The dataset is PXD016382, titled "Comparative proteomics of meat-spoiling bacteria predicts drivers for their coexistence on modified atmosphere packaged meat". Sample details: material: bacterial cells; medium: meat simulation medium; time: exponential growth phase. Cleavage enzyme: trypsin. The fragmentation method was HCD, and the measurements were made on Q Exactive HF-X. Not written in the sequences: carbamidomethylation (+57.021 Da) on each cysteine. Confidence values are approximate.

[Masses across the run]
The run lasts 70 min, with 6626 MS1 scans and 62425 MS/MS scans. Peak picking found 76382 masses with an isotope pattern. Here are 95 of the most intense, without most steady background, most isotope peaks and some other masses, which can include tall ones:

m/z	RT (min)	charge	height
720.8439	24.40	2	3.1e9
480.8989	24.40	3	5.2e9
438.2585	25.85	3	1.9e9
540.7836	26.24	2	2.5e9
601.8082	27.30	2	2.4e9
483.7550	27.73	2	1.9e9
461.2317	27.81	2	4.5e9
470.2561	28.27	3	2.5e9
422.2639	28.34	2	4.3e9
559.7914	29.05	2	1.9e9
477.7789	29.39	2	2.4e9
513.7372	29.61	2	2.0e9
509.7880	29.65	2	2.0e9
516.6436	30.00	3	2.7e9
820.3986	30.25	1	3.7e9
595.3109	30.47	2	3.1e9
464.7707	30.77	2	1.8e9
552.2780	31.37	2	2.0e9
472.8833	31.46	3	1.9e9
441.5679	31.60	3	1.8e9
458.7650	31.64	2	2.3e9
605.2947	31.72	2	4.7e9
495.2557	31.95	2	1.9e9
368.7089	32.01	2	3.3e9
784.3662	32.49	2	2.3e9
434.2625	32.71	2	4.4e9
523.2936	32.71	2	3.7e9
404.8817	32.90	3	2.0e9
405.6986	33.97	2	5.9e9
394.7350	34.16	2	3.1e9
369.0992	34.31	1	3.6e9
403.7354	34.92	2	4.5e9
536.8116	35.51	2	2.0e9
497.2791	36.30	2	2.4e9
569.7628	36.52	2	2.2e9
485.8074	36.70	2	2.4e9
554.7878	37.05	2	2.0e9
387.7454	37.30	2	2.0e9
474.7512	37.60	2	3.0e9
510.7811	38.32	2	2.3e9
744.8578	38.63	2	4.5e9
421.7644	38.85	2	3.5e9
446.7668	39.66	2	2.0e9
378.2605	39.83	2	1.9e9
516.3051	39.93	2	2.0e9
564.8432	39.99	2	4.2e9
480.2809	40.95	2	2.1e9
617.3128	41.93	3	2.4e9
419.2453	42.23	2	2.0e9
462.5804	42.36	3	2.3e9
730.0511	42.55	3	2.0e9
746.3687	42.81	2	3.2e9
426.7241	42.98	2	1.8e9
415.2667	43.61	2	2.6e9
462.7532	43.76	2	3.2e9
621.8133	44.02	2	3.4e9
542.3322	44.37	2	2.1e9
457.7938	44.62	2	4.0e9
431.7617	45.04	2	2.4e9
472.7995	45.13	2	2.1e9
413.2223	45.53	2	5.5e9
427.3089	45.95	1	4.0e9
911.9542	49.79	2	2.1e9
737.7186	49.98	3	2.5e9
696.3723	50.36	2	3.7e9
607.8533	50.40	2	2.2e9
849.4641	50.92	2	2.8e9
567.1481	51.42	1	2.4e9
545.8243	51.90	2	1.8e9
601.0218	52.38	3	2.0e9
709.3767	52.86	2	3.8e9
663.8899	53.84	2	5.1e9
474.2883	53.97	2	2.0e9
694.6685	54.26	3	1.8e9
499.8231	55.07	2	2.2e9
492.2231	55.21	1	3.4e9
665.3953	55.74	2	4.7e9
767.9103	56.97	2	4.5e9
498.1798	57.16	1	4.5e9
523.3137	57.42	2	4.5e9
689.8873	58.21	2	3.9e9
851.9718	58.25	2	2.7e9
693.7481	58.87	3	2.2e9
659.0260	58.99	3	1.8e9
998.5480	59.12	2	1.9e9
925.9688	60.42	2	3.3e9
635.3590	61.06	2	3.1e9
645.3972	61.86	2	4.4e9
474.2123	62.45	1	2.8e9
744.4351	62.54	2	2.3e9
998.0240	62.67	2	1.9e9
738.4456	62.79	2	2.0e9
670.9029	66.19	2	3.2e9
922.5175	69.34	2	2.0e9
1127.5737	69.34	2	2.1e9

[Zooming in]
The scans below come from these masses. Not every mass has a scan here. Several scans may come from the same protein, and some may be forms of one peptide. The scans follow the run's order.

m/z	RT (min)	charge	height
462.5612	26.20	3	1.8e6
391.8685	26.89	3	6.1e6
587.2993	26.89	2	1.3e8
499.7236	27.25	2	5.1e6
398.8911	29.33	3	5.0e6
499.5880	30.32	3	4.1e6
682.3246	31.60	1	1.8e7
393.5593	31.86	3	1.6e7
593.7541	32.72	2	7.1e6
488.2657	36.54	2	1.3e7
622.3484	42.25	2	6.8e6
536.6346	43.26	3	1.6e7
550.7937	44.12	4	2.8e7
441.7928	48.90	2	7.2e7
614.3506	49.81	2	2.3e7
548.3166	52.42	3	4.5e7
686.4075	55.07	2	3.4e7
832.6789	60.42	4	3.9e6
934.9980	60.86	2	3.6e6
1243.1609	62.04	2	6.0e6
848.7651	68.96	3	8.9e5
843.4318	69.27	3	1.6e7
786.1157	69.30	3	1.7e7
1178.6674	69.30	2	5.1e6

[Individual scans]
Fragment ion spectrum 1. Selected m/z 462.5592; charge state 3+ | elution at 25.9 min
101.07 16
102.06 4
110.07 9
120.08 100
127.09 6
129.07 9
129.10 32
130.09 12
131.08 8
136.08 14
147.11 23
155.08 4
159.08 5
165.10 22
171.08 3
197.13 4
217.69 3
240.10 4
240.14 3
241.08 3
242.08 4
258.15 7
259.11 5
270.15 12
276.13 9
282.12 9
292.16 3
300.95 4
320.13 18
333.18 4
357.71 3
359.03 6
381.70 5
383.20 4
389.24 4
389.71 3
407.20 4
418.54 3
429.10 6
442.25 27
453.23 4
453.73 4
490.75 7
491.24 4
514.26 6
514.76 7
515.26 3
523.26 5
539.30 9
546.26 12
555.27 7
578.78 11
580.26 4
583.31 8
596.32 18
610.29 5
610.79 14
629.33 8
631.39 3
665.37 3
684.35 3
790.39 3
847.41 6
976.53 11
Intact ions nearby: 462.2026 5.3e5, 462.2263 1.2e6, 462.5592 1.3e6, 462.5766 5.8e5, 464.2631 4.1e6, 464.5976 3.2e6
Peak identities: y1+ +K 147.11, y3+ +IE 389.24, y5+ +NK 631.39, y6++ +M[+15.9949] 389.71, y8++ +SD 490.75, y9++ +E 555.27, b2+ +FQ 276.13, y1-H2O+ 129.10, y1-NH3+ 130.09, y2-H2O+ 258.15, y6-CH4SO++ 357.71, y9-CH4SO++ 523.26, y9-H2O++ 546.26, y10-H2O++ 610.29, y10-NH3++ 610.79, b2-NH3+ 259.11, immonium Q 101.07, immonium E 102.06, immonium F 120.08
Ranking:
1) FQESDM[+15.9949]NKIEK with an M+1 precursor [almost certain]
Protein: Zinc ribbon domain-containing protein (RAK27_10300, A0AAW9JU52)

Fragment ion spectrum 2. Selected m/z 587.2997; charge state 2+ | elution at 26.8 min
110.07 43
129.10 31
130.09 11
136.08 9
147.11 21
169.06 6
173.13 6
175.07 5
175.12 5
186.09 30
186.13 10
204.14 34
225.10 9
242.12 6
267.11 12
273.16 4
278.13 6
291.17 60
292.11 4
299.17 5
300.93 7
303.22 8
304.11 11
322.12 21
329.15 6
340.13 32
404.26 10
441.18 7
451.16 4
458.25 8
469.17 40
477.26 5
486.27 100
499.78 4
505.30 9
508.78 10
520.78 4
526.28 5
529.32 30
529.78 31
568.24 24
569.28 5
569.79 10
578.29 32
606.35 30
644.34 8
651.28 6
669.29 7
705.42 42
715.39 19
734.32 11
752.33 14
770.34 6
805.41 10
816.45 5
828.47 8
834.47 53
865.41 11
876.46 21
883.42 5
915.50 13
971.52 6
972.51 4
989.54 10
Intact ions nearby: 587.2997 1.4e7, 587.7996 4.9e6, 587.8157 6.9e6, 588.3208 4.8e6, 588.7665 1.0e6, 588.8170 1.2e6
Peak identities: y1+ +K 147.11, y2+ +G 204.14, y3+ +S 291.17, y4+ +I 404.26, y5+ +T 505.30, y6+ +T 606.35, y7+ +V 705.42, y8+ +E 834.47, y9+ +H 971.52, y9++ 486.27, y10++ +S 529.78, b3+ +DSH 340.13, b4+ +E 469.17, b5+ +V 568.24, b6+ +T 669.29, b7+ +T 770.34, b8+ +I 883.42, y1-H2O+ 129.10, y1-NH3+ 130.09, y2-H2O+ 186.13, y3-H2O+ 273.16, y8-H2O+ 816.45, y9-H2O++ 477.26, y10-H2O++ 520.78, b3-H2O+ 322.12, b4-H2O+ 451.16, b6-H2O+ 651.28, b7-H2O+ 752.33, b8-H2O+ 865.41, a2+ 175.07, a4+ 441.18, precursor-H2O++ 578.29, internal-SH 225.10, internal-HE 267.11, immonium H 110.07
Ranking:
1) DSHEVTTISGK [almost certain]
Protein: Response regulator transcription factor (RAK27_15070, A0AAW9JWJ3)

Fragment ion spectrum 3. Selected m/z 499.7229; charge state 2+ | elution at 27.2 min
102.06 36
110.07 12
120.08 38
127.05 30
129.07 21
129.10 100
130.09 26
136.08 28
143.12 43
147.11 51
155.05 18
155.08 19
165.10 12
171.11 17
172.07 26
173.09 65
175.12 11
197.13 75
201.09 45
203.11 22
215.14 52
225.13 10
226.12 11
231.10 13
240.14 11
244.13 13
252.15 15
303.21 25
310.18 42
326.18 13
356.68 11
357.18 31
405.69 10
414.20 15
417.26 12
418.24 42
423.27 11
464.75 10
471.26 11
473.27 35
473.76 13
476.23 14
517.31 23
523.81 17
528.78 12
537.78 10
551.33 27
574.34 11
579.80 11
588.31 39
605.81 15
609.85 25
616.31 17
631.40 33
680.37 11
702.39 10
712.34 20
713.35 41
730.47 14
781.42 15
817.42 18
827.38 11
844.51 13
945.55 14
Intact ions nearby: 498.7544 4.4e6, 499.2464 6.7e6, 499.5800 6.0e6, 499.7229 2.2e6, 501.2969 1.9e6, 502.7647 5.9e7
Peak identities: y1+ +K 147.11, y1-NH3+ 130.09, y2-NH3+ 244.13, immonium E 102.06, immonium F 120.08
Ranking:
1) FQESDMNK [about even]
Protein: Zinc ribbon domain-containing protein (RAK27_10300, A0AAW9JU52), if the peptide is right

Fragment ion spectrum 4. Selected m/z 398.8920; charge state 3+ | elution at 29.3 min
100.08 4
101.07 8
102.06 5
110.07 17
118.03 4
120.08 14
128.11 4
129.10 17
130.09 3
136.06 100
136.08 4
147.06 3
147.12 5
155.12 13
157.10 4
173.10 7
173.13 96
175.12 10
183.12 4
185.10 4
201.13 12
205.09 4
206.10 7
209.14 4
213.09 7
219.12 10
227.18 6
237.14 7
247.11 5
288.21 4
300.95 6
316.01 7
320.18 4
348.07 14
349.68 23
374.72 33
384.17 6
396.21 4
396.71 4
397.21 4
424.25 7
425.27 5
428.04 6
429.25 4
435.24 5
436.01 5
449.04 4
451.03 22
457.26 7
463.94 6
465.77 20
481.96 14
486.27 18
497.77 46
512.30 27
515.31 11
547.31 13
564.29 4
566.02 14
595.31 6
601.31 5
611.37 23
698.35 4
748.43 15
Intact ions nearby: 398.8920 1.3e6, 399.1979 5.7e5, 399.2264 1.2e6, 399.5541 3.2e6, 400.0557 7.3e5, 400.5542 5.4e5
Peak identities: y1+ +R 175.12, y2+ +L 288.21, y3+ +H 425.27, y4+ +S 512.30, y5+ +V 611.37, y6+ +H 748.43, y6++ 374.72, y7++ +V 424.25, y8++ +M[+15.9949] 497.77, y9++ +V 547.31, b2+ +TV 201.13, y8-CH4SO++ 465.77, y9-CH4SO++ 515.31, b2-H2O+ 183.12, a2+ 173.13, internal-M[+15.9949]VH 384.17, immonium H 110.07
Ranking:
1) TVM[+15.9949]VHVSHLR [almost certain]
Protein: Response regulator transcription factor (RAK27_15070, A0AAW9JWJ3)

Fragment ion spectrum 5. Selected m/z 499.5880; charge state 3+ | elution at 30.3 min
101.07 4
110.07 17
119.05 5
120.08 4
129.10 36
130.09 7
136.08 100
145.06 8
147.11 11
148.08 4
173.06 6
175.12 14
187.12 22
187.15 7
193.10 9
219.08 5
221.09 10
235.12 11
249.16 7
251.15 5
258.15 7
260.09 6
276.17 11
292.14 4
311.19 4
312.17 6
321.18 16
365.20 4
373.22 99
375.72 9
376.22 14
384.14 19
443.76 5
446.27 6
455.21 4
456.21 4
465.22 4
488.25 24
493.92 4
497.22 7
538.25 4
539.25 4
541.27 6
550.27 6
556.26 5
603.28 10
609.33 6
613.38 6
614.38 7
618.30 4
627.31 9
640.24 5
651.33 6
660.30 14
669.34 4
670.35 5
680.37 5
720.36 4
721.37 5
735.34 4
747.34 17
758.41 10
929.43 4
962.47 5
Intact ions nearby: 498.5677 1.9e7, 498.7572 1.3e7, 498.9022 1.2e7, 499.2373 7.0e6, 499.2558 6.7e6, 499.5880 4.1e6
Peak identities: nothing assigned
Ranking: no peptide assigned

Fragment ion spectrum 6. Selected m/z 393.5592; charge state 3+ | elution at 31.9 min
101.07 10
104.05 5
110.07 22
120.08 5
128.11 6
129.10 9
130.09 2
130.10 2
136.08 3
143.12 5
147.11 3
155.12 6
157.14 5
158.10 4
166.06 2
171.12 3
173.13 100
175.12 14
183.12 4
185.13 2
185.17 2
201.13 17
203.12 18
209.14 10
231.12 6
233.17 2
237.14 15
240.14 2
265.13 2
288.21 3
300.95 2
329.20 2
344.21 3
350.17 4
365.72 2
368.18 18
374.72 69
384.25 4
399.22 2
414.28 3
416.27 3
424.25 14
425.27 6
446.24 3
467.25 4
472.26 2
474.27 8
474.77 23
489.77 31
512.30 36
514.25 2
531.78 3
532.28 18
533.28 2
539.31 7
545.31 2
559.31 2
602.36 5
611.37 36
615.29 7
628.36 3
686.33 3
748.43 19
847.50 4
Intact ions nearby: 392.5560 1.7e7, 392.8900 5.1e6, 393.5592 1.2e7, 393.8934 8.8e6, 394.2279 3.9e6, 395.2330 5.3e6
Compared with scan 4, this peptide measures about 16.00 Da lighter. Recurring here: that scan's y1+, y2+, y3+, y4+, y5+, y6+, y6++ and y7++. Moved by the same mass, divided by the ion's charge: scan 4's y8++ to 489.77, y9++ to 539.31.
Peak identities: y1+ +R 175.12, y2+ +L 288.21, y3+ +H 425.27, y4+ +S 512.30, y5+ +V 611.37, y6+ +H 748.43, y6++ 374.72, y7+ +V 847.50, y7++ 424.25, y8++ +M 489.77, y9++ +V 539.31, b2+ +TV 201.13, y6-H2O++ 365.72, b2-H2O+ 183.12, a2+ 173.13, internal-VM-CO 203.12, internal-VH-CO 209.14, internal-VM 231.12, internal-VH 237.14, internal-MVH 368.18, internal-VMVH 467.25, immonium M 104.05, immonium H 110.07
Ranking:
1) TVMVHVSHLR [almost certain]
Protein: Response regulator transcription factor (RAK27_15070, A0AAW9JWJ3)

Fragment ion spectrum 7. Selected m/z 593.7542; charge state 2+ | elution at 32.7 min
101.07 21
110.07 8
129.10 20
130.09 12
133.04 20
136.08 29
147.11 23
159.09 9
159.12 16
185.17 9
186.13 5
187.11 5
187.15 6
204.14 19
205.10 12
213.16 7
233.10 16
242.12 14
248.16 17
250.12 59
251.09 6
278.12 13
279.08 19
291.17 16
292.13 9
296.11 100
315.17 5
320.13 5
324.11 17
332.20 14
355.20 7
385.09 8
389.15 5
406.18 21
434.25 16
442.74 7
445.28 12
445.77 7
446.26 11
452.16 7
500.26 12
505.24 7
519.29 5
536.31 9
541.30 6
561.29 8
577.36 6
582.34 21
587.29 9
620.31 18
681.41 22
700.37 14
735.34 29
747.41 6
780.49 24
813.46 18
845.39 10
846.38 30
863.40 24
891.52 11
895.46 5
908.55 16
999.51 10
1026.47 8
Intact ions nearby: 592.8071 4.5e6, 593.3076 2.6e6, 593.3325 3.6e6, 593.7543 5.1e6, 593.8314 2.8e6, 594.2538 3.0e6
Peak identities: y1+ +K 147.11, y2+ +T 248.16, y3+ +W 434.25, y5+ +GE 620.31, y6+ +D 735.34, y7+ +Q 863.40, y8+ +Y 1026.47, b2+ +CY 324.11, b3+ +Q 452.16, y1-H2O+ 129.10, y1-NH3+ 130.09, y7-H2O+ 845.39, y7-NH3+ 846.38, a1+ 133.04, a2+ 296.11, immonium Q 101.07, immonium Y 136.08, immonium W 159.09
Ranking:
1) CYQDGEWTK [almost certain]
Protein: Zinc ribbon domain-containing protein (RAK27_10300, A0AAW9JU52)
Further peaks fit a co-eluting peptide: NYQVVHIQGK/2 at m/z 593.33, with y2+ 204.14, y3+ 332.20, b3+ 406.18, y4+ 445.28, b4+ 505.24, y5+ 582.34, y6+ 681.41, y7+ 780.49, y8+ 908.55

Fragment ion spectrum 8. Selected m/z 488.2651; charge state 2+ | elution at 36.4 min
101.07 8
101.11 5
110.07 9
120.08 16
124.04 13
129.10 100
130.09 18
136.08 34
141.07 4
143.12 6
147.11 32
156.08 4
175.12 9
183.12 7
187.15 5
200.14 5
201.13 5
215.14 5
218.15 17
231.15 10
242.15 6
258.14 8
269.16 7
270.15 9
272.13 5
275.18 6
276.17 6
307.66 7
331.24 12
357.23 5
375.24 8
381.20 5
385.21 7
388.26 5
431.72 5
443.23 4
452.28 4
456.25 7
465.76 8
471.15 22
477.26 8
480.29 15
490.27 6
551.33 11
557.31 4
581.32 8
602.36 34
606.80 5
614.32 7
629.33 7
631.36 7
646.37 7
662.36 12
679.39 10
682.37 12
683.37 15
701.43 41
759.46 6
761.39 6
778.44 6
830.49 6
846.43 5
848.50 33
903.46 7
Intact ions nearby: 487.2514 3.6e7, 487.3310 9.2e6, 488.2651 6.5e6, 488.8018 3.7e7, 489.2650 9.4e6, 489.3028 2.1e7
Peak identities: nothing assigned
Ranking: unknown

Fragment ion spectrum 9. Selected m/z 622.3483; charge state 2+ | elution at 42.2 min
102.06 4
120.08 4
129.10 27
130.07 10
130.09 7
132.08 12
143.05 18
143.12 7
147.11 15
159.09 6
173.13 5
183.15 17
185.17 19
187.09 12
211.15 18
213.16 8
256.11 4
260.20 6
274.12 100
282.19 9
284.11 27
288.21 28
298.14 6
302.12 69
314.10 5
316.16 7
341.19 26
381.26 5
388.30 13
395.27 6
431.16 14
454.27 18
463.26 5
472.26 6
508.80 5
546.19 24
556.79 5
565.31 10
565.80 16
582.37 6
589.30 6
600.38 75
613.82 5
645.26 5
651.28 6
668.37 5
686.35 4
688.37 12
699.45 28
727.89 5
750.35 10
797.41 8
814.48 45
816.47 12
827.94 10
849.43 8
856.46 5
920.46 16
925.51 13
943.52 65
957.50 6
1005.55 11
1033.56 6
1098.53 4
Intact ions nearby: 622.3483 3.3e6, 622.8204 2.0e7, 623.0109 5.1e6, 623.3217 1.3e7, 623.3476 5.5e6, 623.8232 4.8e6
Peak identities: y1+ +K 147.11, y6+ 651.28, y7+ +V 750.35, y8+ +V 849.43, y9+ +A 920.46, y10+ +I 1033.56, y11++ +P 565.80, b2+ +LP 211.15, b4+ +IA 395.27, y1-H2O+ 129.10, y1-NH3+ 130.09, y3-NH3+ 316.16, y7-CH4SO+ 686.35, a2+ 183.15, immonium E 102.06
Ranking:
1) LPIAVVM[+15.9949]GNEGK [highly likely]
Protein: 23S rRNA (Guanosine(2251)-2'-O)-methyltransferase RlmB (rlmB, A0AAW9K8E5)
Further peaks fit a co-eluting peptide: DWEDVPDKIK/2 at m/z 622.82, with y2+ 260.20, b2+ 302.12, y3+ 388.30, b3+ 431.16, b4+ 546.19, y5+ 600.38, b5+ 645.26, y6+ 699.45, y7+ 814.48, y8+ 943.52, b9+ 1098.53

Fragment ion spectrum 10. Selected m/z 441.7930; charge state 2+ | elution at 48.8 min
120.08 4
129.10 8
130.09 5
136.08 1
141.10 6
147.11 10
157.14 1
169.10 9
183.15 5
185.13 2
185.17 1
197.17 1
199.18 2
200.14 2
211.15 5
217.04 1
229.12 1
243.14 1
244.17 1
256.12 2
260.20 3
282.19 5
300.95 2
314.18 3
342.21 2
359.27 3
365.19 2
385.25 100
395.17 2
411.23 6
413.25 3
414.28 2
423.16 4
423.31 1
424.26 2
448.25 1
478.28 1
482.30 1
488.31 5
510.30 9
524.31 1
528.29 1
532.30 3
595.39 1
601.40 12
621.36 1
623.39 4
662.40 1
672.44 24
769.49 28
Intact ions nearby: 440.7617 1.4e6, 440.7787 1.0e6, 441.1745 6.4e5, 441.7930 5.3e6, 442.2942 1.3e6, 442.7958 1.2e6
Peak identities: y1+ +K 147.11, y2+ +L 260.20, y3+ +V 359.27, y4+ +E 488.31, y5+ +I 601.40, y6+ +A 672.44, y7+ +P 769.49, y7++ 385.25, b2+ +IP 211.15, b3+ +A 282.19, b5+ +IE 524.31, b6+ +V 623.39, y1-H2O+ 129.10, y1-NH3+ 130.09, a2+ 183.15, a6+ 595.39, internal-PA-CO 141.10, internal-AI-CO 157.14, internal-PA 169.10, internal-AI 185.13, internal-EV 229.12, internal-IE 243.14, internal-AIE 314.18, internal-IEV 342.21, internal-PAIE 411.23, internal-AIEV 413.25, internal-PAIEV 510.30
Ranking:
1) IPAIEVLK [almost certain]
Protein: 23S rRNA (Guanosine(2251)-2'-O)-methyltransferase RlmB (rlmB, A0AAW9K8E5)

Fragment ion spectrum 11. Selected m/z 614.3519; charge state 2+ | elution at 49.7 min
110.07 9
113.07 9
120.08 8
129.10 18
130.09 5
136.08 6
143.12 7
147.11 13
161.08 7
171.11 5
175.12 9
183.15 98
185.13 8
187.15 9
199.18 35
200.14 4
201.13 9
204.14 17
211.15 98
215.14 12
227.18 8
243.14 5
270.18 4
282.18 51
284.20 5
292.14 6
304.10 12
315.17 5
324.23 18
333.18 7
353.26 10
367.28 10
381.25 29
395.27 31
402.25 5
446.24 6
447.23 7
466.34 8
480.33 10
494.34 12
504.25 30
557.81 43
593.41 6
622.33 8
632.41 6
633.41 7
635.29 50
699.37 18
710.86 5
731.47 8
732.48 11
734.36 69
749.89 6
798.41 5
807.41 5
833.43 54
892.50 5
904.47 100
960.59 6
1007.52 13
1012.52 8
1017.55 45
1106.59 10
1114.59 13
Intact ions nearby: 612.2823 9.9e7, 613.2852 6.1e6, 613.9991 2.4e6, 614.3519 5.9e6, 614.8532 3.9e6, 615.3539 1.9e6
Relative to scan 9, the neutral mass is about 15.99 Da lighter. The peaks in common include scan 9's b2+, b4+ and y1+. Shifted by that mass: that scan's y6+ to 635.29, y7+ to 734.36, y8+ to 833.43, y9+ to 904.47, y10+ to 1017.55.
Peak identities: y1+ +K 147.11, y2+ +G 204.14, y3+ +E 333.18, y4+ +N 447.23, y5+ +G 504.25, y6+ +M 635.29, y7+ +V 734.36, y8+ +V 833.43, y9+ +A 904.47, y10+ +I 1017.55, y11++ +P 557.81, b2+ +LP 211.15, b3+ +I 324.23, b4+ +A 395.27, b5+ +V 494.34, b6+ +V 593.41, y1-H2O+ 129.10, y1-NH3+ 130.09, y3-H2O+ 315.17, a2+ 183.15, a4+ 367.28, a5+ 466.34, internal-AV-CO 143.12, internal-AV 171.11, internal-IA 185.13, internal-AVV 270.18, internal-PIA 282.18, internal-IAV 284.20, internal-PIAV 381.25, internal-PIAVV 480.33
Ranking:
1) LPIAVVMGNEGK [almost certain]
Protein: 23S rRNA (Guanosine(2251)-2'-O)-methyltransferase RlmB (rlmB, A0AAW9K8E5)

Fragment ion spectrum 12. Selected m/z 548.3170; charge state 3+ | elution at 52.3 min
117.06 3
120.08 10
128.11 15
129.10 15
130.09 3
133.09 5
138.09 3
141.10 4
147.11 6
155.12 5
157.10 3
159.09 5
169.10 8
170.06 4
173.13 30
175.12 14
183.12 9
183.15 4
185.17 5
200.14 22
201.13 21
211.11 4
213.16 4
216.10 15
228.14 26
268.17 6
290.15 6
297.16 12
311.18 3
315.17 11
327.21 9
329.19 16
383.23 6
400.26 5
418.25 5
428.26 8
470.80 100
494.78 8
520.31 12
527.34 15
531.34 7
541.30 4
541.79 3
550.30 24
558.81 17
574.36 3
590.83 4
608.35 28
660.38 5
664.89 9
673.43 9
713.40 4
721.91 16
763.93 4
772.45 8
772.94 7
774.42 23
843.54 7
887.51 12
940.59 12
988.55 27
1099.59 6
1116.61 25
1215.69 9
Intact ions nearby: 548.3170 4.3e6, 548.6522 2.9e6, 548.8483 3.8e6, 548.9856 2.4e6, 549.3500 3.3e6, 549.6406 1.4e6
Peak identities: y1+ +R 175.12, y2+ +D 290.15, y3+ +K 418.25, y5+ +EL 660.38, y6+ +N 774.42, y7+ +I 887.51, y8+ +T 988.55, y8++ 494.78, y9+ +Q 1116.61, y9++ 558.81, y10+ +V 1215.69, y10++ 608.35, y11++ +L 664.89, y12++ +N 721.91, b2+ +VT 201.13, b3+ +N 315.17, b4+ +L 428.26, y9-NH3+ 1099.59, y9-NH3++ 550.30, y12-NH3++ 713.40, y13-NH3++ 763.93, b2-H2O+ 183.12, b3-H2O+ 297.16, a2+ 173.13, a4+ 400.26, internal-LV-CO 185.17, internal-NL-CO 200.14, internal-LV 213.16, internal-TN 216.10, internal-NL 228.14, internal-TNL-H2O 311.18, internal-NLV 327.21, internal-TNL 329.19
Ranking:
1) VTNLVQTINELKDR [almost certain]
Protein: 23S rRNA (Guanosine(2251)-2'-O)-methyltransferase RlmB (rlmB, A0AAW9K8E5)

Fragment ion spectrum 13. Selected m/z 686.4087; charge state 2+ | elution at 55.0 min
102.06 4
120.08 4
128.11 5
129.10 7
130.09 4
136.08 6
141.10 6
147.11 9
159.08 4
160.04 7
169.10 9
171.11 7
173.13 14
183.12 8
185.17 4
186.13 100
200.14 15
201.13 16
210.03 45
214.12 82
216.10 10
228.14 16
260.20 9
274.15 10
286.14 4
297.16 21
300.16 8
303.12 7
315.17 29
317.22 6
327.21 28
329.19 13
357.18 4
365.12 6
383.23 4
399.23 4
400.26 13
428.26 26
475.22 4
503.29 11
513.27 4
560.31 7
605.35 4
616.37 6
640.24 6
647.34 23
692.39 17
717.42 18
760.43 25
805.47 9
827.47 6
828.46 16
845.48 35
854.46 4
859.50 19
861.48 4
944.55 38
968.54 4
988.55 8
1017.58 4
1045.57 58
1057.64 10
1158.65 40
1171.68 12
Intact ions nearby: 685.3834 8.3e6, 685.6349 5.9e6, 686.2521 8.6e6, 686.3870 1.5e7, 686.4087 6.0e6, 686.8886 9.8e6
Compared with scan 12, the neutral mass is about 271.13 Da lighter. Shared peaks include that scan's b2+, b3+ and b4+. Shifted by that mass: that scan's y3+ to 147.11 (y1+ here), y6+ to 503.29 (y4+ here), y7+ to 616.37 (y5+ here), y8+ to 717.42 (y6+ here), y9+ to 845.48 (y7+ here).
Peak identities: y1+ +K 147.11, y2+ +L 260.20, y4+ +NE 503.29, y5+ +I 616.37, y6+ +T 717.42, y7+ +Q 845.48, y8+ +V 944.55, y9+ +L 1057.64, y10+ +N 1171.68, b2+ +VT 201.13, b3+ +N 315.17, b4+ +L 428.26, y1-H2O+ 129.10, y1-NH3+ 130.09, y7-H2O+ 827.47, y7-NH3+ 828.46, b2-H2O+ 183.12, b3-H2O+ 297.16, a2+ 173.13, a4+ 400.26, internal-TNL 329.19, internal-INE 357.18, immonium E 102.06
Ranking:
1) VTNLVQTINELK [almost certain]
Protein: 23S rRNA (Guanosine(2251)-2'-O)-methyltransferase RlmB (rlmB, A0AAW9K8E5)
Further peaks fit a co-eluting peptide: NVIGEVLSNEGLK/2 at m/z 686.39, with b2+ 214.12, y3+ 317.22, b3+ 327.21, b5+ 513.27, y5+ 560.31, y6+ 647.34, y7+ 760.43, y8+ 859.50, y9+ 988.55, y10+ 1045.57, y11+ 1158.65

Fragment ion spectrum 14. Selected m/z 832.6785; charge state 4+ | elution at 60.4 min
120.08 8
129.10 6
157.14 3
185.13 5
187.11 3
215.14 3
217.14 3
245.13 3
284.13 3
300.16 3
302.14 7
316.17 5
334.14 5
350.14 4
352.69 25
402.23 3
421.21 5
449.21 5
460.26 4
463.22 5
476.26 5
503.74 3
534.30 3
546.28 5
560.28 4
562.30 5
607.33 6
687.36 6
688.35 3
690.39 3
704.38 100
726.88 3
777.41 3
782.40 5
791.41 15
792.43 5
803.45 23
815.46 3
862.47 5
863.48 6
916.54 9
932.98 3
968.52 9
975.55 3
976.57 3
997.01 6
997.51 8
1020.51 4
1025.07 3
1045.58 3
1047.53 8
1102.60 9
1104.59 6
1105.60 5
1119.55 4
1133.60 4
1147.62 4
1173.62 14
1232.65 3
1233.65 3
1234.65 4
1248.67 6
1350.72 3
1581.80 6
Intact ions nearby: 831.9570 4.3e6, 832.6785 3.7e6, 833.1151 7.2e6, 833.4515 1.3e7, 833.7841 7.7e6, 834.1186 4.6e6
Peak identities: y7+ 815.46, y10+ +PFN 1173.62, y16++ 932.98, y18++ +GA 997.01, y19++ +T 1047.53, b9++ 503.74, b10+ +L 1119.55, b10++ 560.28, immonium F 120.08, y18++ iso1 997.51
Ranking:
1) TTDM[+15.9949]DKIQGLITGADDYVAKPFNPLEVMAR with an M+2 precursor [about even]
Protein: Response regulator transcription factor (RAK27_15070, A0AAW9JWJ3), if the peptide is right

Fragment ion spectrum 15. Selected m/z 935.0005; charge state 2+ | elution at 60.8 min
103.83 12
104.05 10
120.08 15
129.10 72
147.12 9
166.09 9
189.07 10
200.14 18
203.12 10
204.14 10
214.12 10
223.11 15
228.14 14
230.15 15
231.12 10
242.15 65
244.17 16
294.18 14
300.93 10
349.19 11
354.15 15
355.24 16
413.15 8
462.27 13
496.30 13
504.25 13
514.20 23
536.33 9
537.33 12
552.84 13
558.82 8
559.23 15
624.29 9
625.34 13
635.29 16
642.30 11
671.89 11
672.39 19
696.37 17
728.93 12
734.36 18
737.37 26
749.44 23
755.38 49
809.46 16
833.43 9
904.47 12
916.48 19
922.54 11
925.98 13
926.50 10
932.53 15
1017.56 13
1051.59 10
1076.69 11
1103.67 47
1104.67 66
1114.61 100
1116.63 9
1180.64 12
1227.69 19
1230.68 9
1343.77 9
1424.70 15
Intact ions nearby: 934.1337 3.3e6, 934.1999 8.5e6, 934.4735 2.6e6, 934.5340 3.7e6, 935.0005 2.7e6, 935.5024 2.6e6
Against scan 11, the neutral mass is about 641.30 Da heavier. The peaks in common include that scan's y1+, y2+, y5+, y6+, y7+, y8+, y9+ and y10+.
Peak identities: y1+ +K 147.12, y2+ +G 204.14, y5+ +GNE 504.25, y6+ +M 635.29, y7+ +V 734.36, y8+ +V 833.43, y9+ +A 904.47, y10+ +I 1017.56, y11+ +P 1114.61, y12+ +L 1227.69, y14++ +TK 728.93, b3+ +[-17.0265]-QWD 413.15, b4+ +T 514.20, b5+ +K 642.30, b6+ +L 755.38, y1-H2O+ 129.10, b5-H2O+ 624.29, b6-H2O+ 737.37, immonium M 104.05
Ranking:
1) [-17.0265]-QWDTKLPIAVVMGNEGK [highly likely]
Protein: 23S rRNA (Guanosine(2251)-2'-O)-methyltransferase RlmB (rlmB, A0AAW9K8E5)

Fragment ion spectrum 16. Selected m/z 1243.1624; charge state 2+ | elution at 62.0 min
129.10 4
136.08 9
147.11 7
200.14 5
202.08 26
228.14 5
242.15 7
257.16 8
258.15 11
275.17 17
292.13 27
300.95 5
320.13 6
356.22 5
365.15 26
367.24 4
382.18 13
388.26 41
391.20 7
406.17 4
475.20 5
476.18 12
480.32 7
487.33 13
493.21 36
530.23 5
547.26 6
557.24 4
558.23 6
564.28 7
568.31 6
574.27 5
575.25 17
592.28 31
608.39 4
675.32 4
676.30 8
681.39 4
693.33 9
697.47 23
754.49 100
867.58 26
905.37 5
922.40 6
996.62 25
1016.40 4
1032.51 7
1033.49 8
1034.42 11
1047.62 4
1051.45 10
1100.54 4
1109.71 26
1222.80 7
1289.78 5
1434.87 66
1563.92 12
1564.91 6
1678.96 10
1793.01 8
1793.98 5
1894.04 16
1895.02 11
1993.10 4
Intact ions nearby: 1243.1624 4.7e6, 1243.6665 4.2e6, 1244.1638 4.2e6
Peak identities: y1+ +K 147.11, y2+ +Q 275.17, y3+ +I 388.26, y4+ +V 487.33, y6+ +PL 697.47, y7+ +G 754.49, y8+ +I 867.58, y9+ +E 996.62, y10+ +L 1109.71, y11+ +I 1222.80, y13+ +PD 1434.87, y14+ +E 1563.92, y15+ +D 1678.96, y16+ +N 1793.01, y17+ +T 1894.04, y18+ +V 1993.10, b2+ +SN 202.08, b3+ +Y 365.15, b4+ +Q 493.21, b5+ +V 592.28, b6+ +T 693.33, b8+ +ND 922.40, b9+ +E 1051.45, y1-H2O+ 129.10, y2-H2O+ 257.16, y2-NH3+ 258.15, b4-H2O+ 475.20, b4-NH3+ 476.18, b5-H2O+ 574.27, b5-NH3+ 575.25, b6-H2O+ 675.32, b6-NH3+ 676.30, b8-NH3+ 905.37, b9-NH3+ 1034.42, a5+ 564.28, internal-QV-CO 200.14, internal-QV 228.14, internal-IQ 242.15, internal-YQ 292.13, internal-ILE 356.22, internal-GPLV 367.24, internal-YQV 391.20, internal-PDILE 568.31, internal-PDILEI 681.39, immonium Y 136.08
Ranking:
1) SNYQVTNDEPDILEIGPLVIQK [almost certain]
Protein: Response regulator transcription factor (RAK27_15070, A0AAW9JWJ3)

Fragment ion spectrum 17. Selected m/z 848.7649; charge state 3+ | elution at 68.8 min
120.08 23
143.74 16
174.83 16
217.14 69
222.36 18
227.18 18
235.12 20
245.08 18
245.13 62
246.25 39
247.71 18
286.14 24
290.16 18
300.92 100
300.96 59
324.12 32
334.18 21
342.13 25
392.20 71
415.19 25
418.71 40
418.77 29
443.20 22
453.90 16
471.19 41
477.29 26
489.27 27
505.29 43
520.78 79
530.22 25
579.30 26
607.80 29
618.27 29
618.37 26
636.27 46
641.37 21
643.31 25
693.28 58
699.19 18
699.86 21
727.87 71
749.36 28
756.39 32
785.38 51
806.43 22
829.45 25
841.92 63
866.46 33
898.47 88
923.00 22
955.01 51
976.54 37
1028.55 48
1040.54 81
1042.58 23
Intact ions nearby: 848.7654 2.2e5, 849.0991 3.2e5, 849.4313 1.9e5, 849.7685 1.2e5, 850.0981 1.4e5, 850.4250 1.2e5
Peak identities: y5+ 579.30, y7+ +NL 806.43, y9+ +PH 1040.54, y9++ 520.78, y13++ 727.87, y14++ +D 785.38, y15++ +L 841.92, y16++ +I 898.47, y17++ +I 955.01, y18++ +F 1028.55, b2+ +ED 245.08, b3+ +P 342.13, b5+ +FF 636.27, b6+ +I 749.36, y9-CH4SO+ 976.54, y16-CH4SO++ 866.46, b3-H2O+ 324.12, b4-H2O+ 471.19, b5-H2O+ 618.27, internal-PF-CO 217.14, internal-II 227.18, internal-PH 235.12, internal-PF 245.13, internal-LDG 286.14, internal-PFF 392.20, internal-DGLE 415.19, internal-PFFI 505.29, internal-PFFII 618.37, immonium F 120.08
Ranking:
1) EDPFFIILDGLEDPHNLGSIM[+15.9949]R [almost certain]
Protein: 23S rRNA (Guanosine(2251)-2'-O)-methyltransferase RlmB (rlmB, A0AAW9K8E5)

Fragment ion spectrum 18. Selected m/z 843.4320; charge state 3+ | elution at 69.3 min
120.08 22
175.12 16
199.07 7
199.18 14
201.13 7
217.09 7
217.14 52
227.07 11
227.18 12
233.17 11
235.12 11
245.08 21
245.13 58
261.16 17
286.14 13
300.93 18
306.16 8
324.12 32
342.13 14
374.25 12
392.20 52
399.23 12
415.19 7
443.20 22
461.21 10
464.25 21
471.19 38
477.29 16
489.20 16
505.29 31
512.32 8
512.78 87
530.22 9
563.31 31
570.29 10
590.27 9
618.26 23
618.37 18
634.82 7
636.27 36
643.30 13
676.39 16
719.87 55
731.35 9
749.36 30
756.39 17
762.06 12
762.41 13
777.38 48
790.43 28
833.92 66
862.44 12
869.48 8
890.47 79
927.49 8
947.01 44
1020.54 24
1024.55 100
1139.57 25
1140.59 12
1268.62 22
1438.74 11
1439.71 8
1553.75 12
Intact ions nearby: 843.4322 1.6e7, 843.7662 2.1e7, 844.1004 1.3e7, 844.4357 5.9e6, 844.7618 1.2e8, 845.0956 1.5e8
Compared with scan 17, the neutral mass is about 16.00 Da lighter. The peaks in common include scan 17's b2+, b3+, b5+ and b6+. Moved by the same mass, divided by the ion's charge: scan 17's y5+ to 563.31, y7+ to 790.43, y9+ to 1024.55, y9++ to 512.78, y13++ to 719.87.
Peak identities: y1+ +R 175.12, y2+ +M 306.16, y5+ +GSI 563.31, y6+ +L 676.39, y7+ +N 790.43, y8+ +H 927.49, y8++ 464.25, y9+ +P 1024.55, y9++ 512.78, y10+ +D 1139.57, y10++ 570.29, y11+ +E 1268.62, y11++ 634.82, y13+ +GL 1438.74, y13++ 719.87, y14+ +D 1553.75, y14++ 777.38, y15++ +L 833.92, y16++ +I 890.47, y17++ +I 947.01, y18++ +F 1020.54, b2+ +ED 245.08, b3+ +P 342.13, b4+ +F 489.20, b5+ +F 636.27, b6+ +I 749.36, b7+ +I 862.44, y4-NH3++ 245.13, b2-H2O+ 227.07, b3-H2O+ 324.12, b4-H2O+ 471.19, b5-H2O+ 618.26, b6-H2O+ 731.35, a2+ 217.09, a4+ 461.21, internal-II-CO 199.18, internal-SI 201.13, internal-II 227.18, internal-FI-CO 233.17, internal-PH 235.12, internal-FI 261.16, internal-LDG 286.14, internal-FII 374.25, internal-PFF 392.20, internal-ILDG 399.23, internal-DGLE 415.19, internal-PFFI 505.29, internal-PFFII 618.37, immonium F 120.08
Ranking:
1) EDPFFIILDGLEDPHNLGSIMR [almost certain]
Protein: 23S rRNA (Guanosine(2251)-2'-O)-methyltransferase RlmB (rlmB, A0AAW9K8E5)

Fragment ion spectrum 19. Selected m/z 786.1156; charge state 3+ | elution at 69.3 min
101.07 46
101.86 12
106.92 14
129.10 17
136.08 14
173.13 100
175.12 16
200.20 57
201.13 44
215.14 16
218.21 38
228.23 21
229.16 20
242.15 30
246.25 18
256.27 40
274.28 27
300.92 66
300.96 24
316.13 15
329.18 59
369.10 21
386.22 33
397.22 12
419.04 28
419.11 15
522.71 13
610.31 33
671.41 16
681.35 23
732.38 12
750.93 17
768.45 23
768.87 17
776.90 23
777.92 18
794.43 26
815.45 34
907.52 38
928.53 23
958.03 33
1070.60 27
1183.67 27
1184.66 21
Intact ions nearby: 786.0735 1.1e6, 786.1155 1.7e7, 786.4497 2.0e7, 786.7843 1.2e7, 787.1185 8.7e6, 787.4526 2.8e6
Peak identities: y1+ +R 175.12, y3+ +PN 386.22, y5+ +SH 610.31, y6+ +A 681.35, y7+ +L 794.43, y8+ +L 907.52, y10+ +LY 1183.67, y13++ +FGI 750.93, y14++ +E 815.45, y17++ +TAL 958.03, b2+ +SI 201.13, b3+ +Q 329.18, a2+ 173.13, internal-LT 215.14, internal-IQ 242.15, immonium Q 101.07, immonium Y 136.08
Ranking:
1) SIQLTALEFGILYLLASHPNR [almost certain]
Protein: Response regulator transcription factor (RAK27_15070, A0AAW9JWJ3)

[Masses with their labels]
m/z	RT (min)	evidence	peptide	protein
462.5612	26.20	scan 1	FQESDM[+15.9949]NKIEK with an M+1 precursor	Zinc ribbon domain-containing protein (A0AAW9JU52)
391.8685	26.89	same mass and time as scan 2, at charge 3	DSHEVTTISGK	Response regulator transcription factor (A0AAW9JWJ3)
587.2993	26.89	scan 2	DSHEVTTISGK	Response regulator transcription factor (A0AAW9JWJ3)
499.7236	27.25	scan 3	FQESDMNK (uncertain)	Zinc ribbon domain-containing protein (A0AAW9JU52), if the peptide is right
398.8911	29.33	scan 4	TVM[+15.9949]VHVSHLR	Response regulator transcription factor (A0AAW9JWJ3)
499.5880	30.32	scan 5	unassigned	-
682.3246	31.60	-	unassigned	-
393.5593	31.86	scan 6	TVMVHVSHLR	Response regulator transcription factor (A0AAW9JWJ3)
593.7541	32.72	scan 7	CYQDGEWTK	Zinc ribbon domain-containing protein (A0AAW9JU52)
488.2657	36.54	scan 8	unassigned	-
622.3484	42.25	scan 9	LPIAVVM[+15.9949]GNEGK	rlmB
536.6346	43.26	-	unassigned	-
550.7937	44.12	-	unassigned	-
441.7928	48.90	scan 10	IPAIEVLK	rlmB
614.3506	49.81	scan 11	LPIAVVMGNEGK	rlmB
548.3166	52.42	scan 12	VTNLVQTINELKDR	rlmB
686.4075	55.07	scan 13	VTNLVQTINELK	rlmB
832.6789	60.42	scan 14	TTDM[+15.9949]DKIQGLITGADDYVAKPFNPLEVMAR with an M+2 precursor (uncertain)	Response regulator transcription factor (A0AAW9JWJ3), if the peptide is right
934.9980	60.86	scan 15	[-17.0265]-QWDTKLPIAVVMGNEGK	rlmB
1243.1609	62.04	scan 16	SNYQVTNDEPDILEIGPLVIQK	Response regulator transcription factor (A0AAW9JWJ3)
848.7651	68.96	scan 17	EDPFFIILDGLEDPHNLGSIM[+15.9949]R	rlmB
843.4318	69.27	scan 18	EDPFFIILDGLEDPHNLGSIMR	rlmB
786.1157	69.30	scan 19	SIQLTALEFGILYLLASHPNR	Response regulator transcription factor (A0AAW9JWJ3)
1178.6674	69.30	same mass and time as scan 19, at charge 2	SIQLTALEFGILYLLASHPNR	Response regulator transcription factor (A0AAW9JWJ3)

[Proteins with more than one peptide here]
- Scans 1 and 7: 2 peptides of Zinc ribbon domain-containing protein (RAK27_10300, A0AAW9JU52). These scans cover residues 36-44 and 60-70 of its 89 residues. Scan 3 may belong here too.
- Scans 2, 4, 6, 16 and 19: 4 peptides of Response regulator transcription factor (RAK27_15070, A0AAW9JWJ3). These scans cover residues 119-172 and 194-203 of its 229 residues. Scan 14 may belong here too.
- Scans 9, 10, 11, 12, 13, 15, 17 and 18: 6 peptides of 23S rRNA (Guanosine(2251)-2'-O)-methyltransferase RlmB (rlmB, A0AAW9K8E5). These scans cover residues 17-24, 101-122, 162-175 and 191-207 of its 252 residues.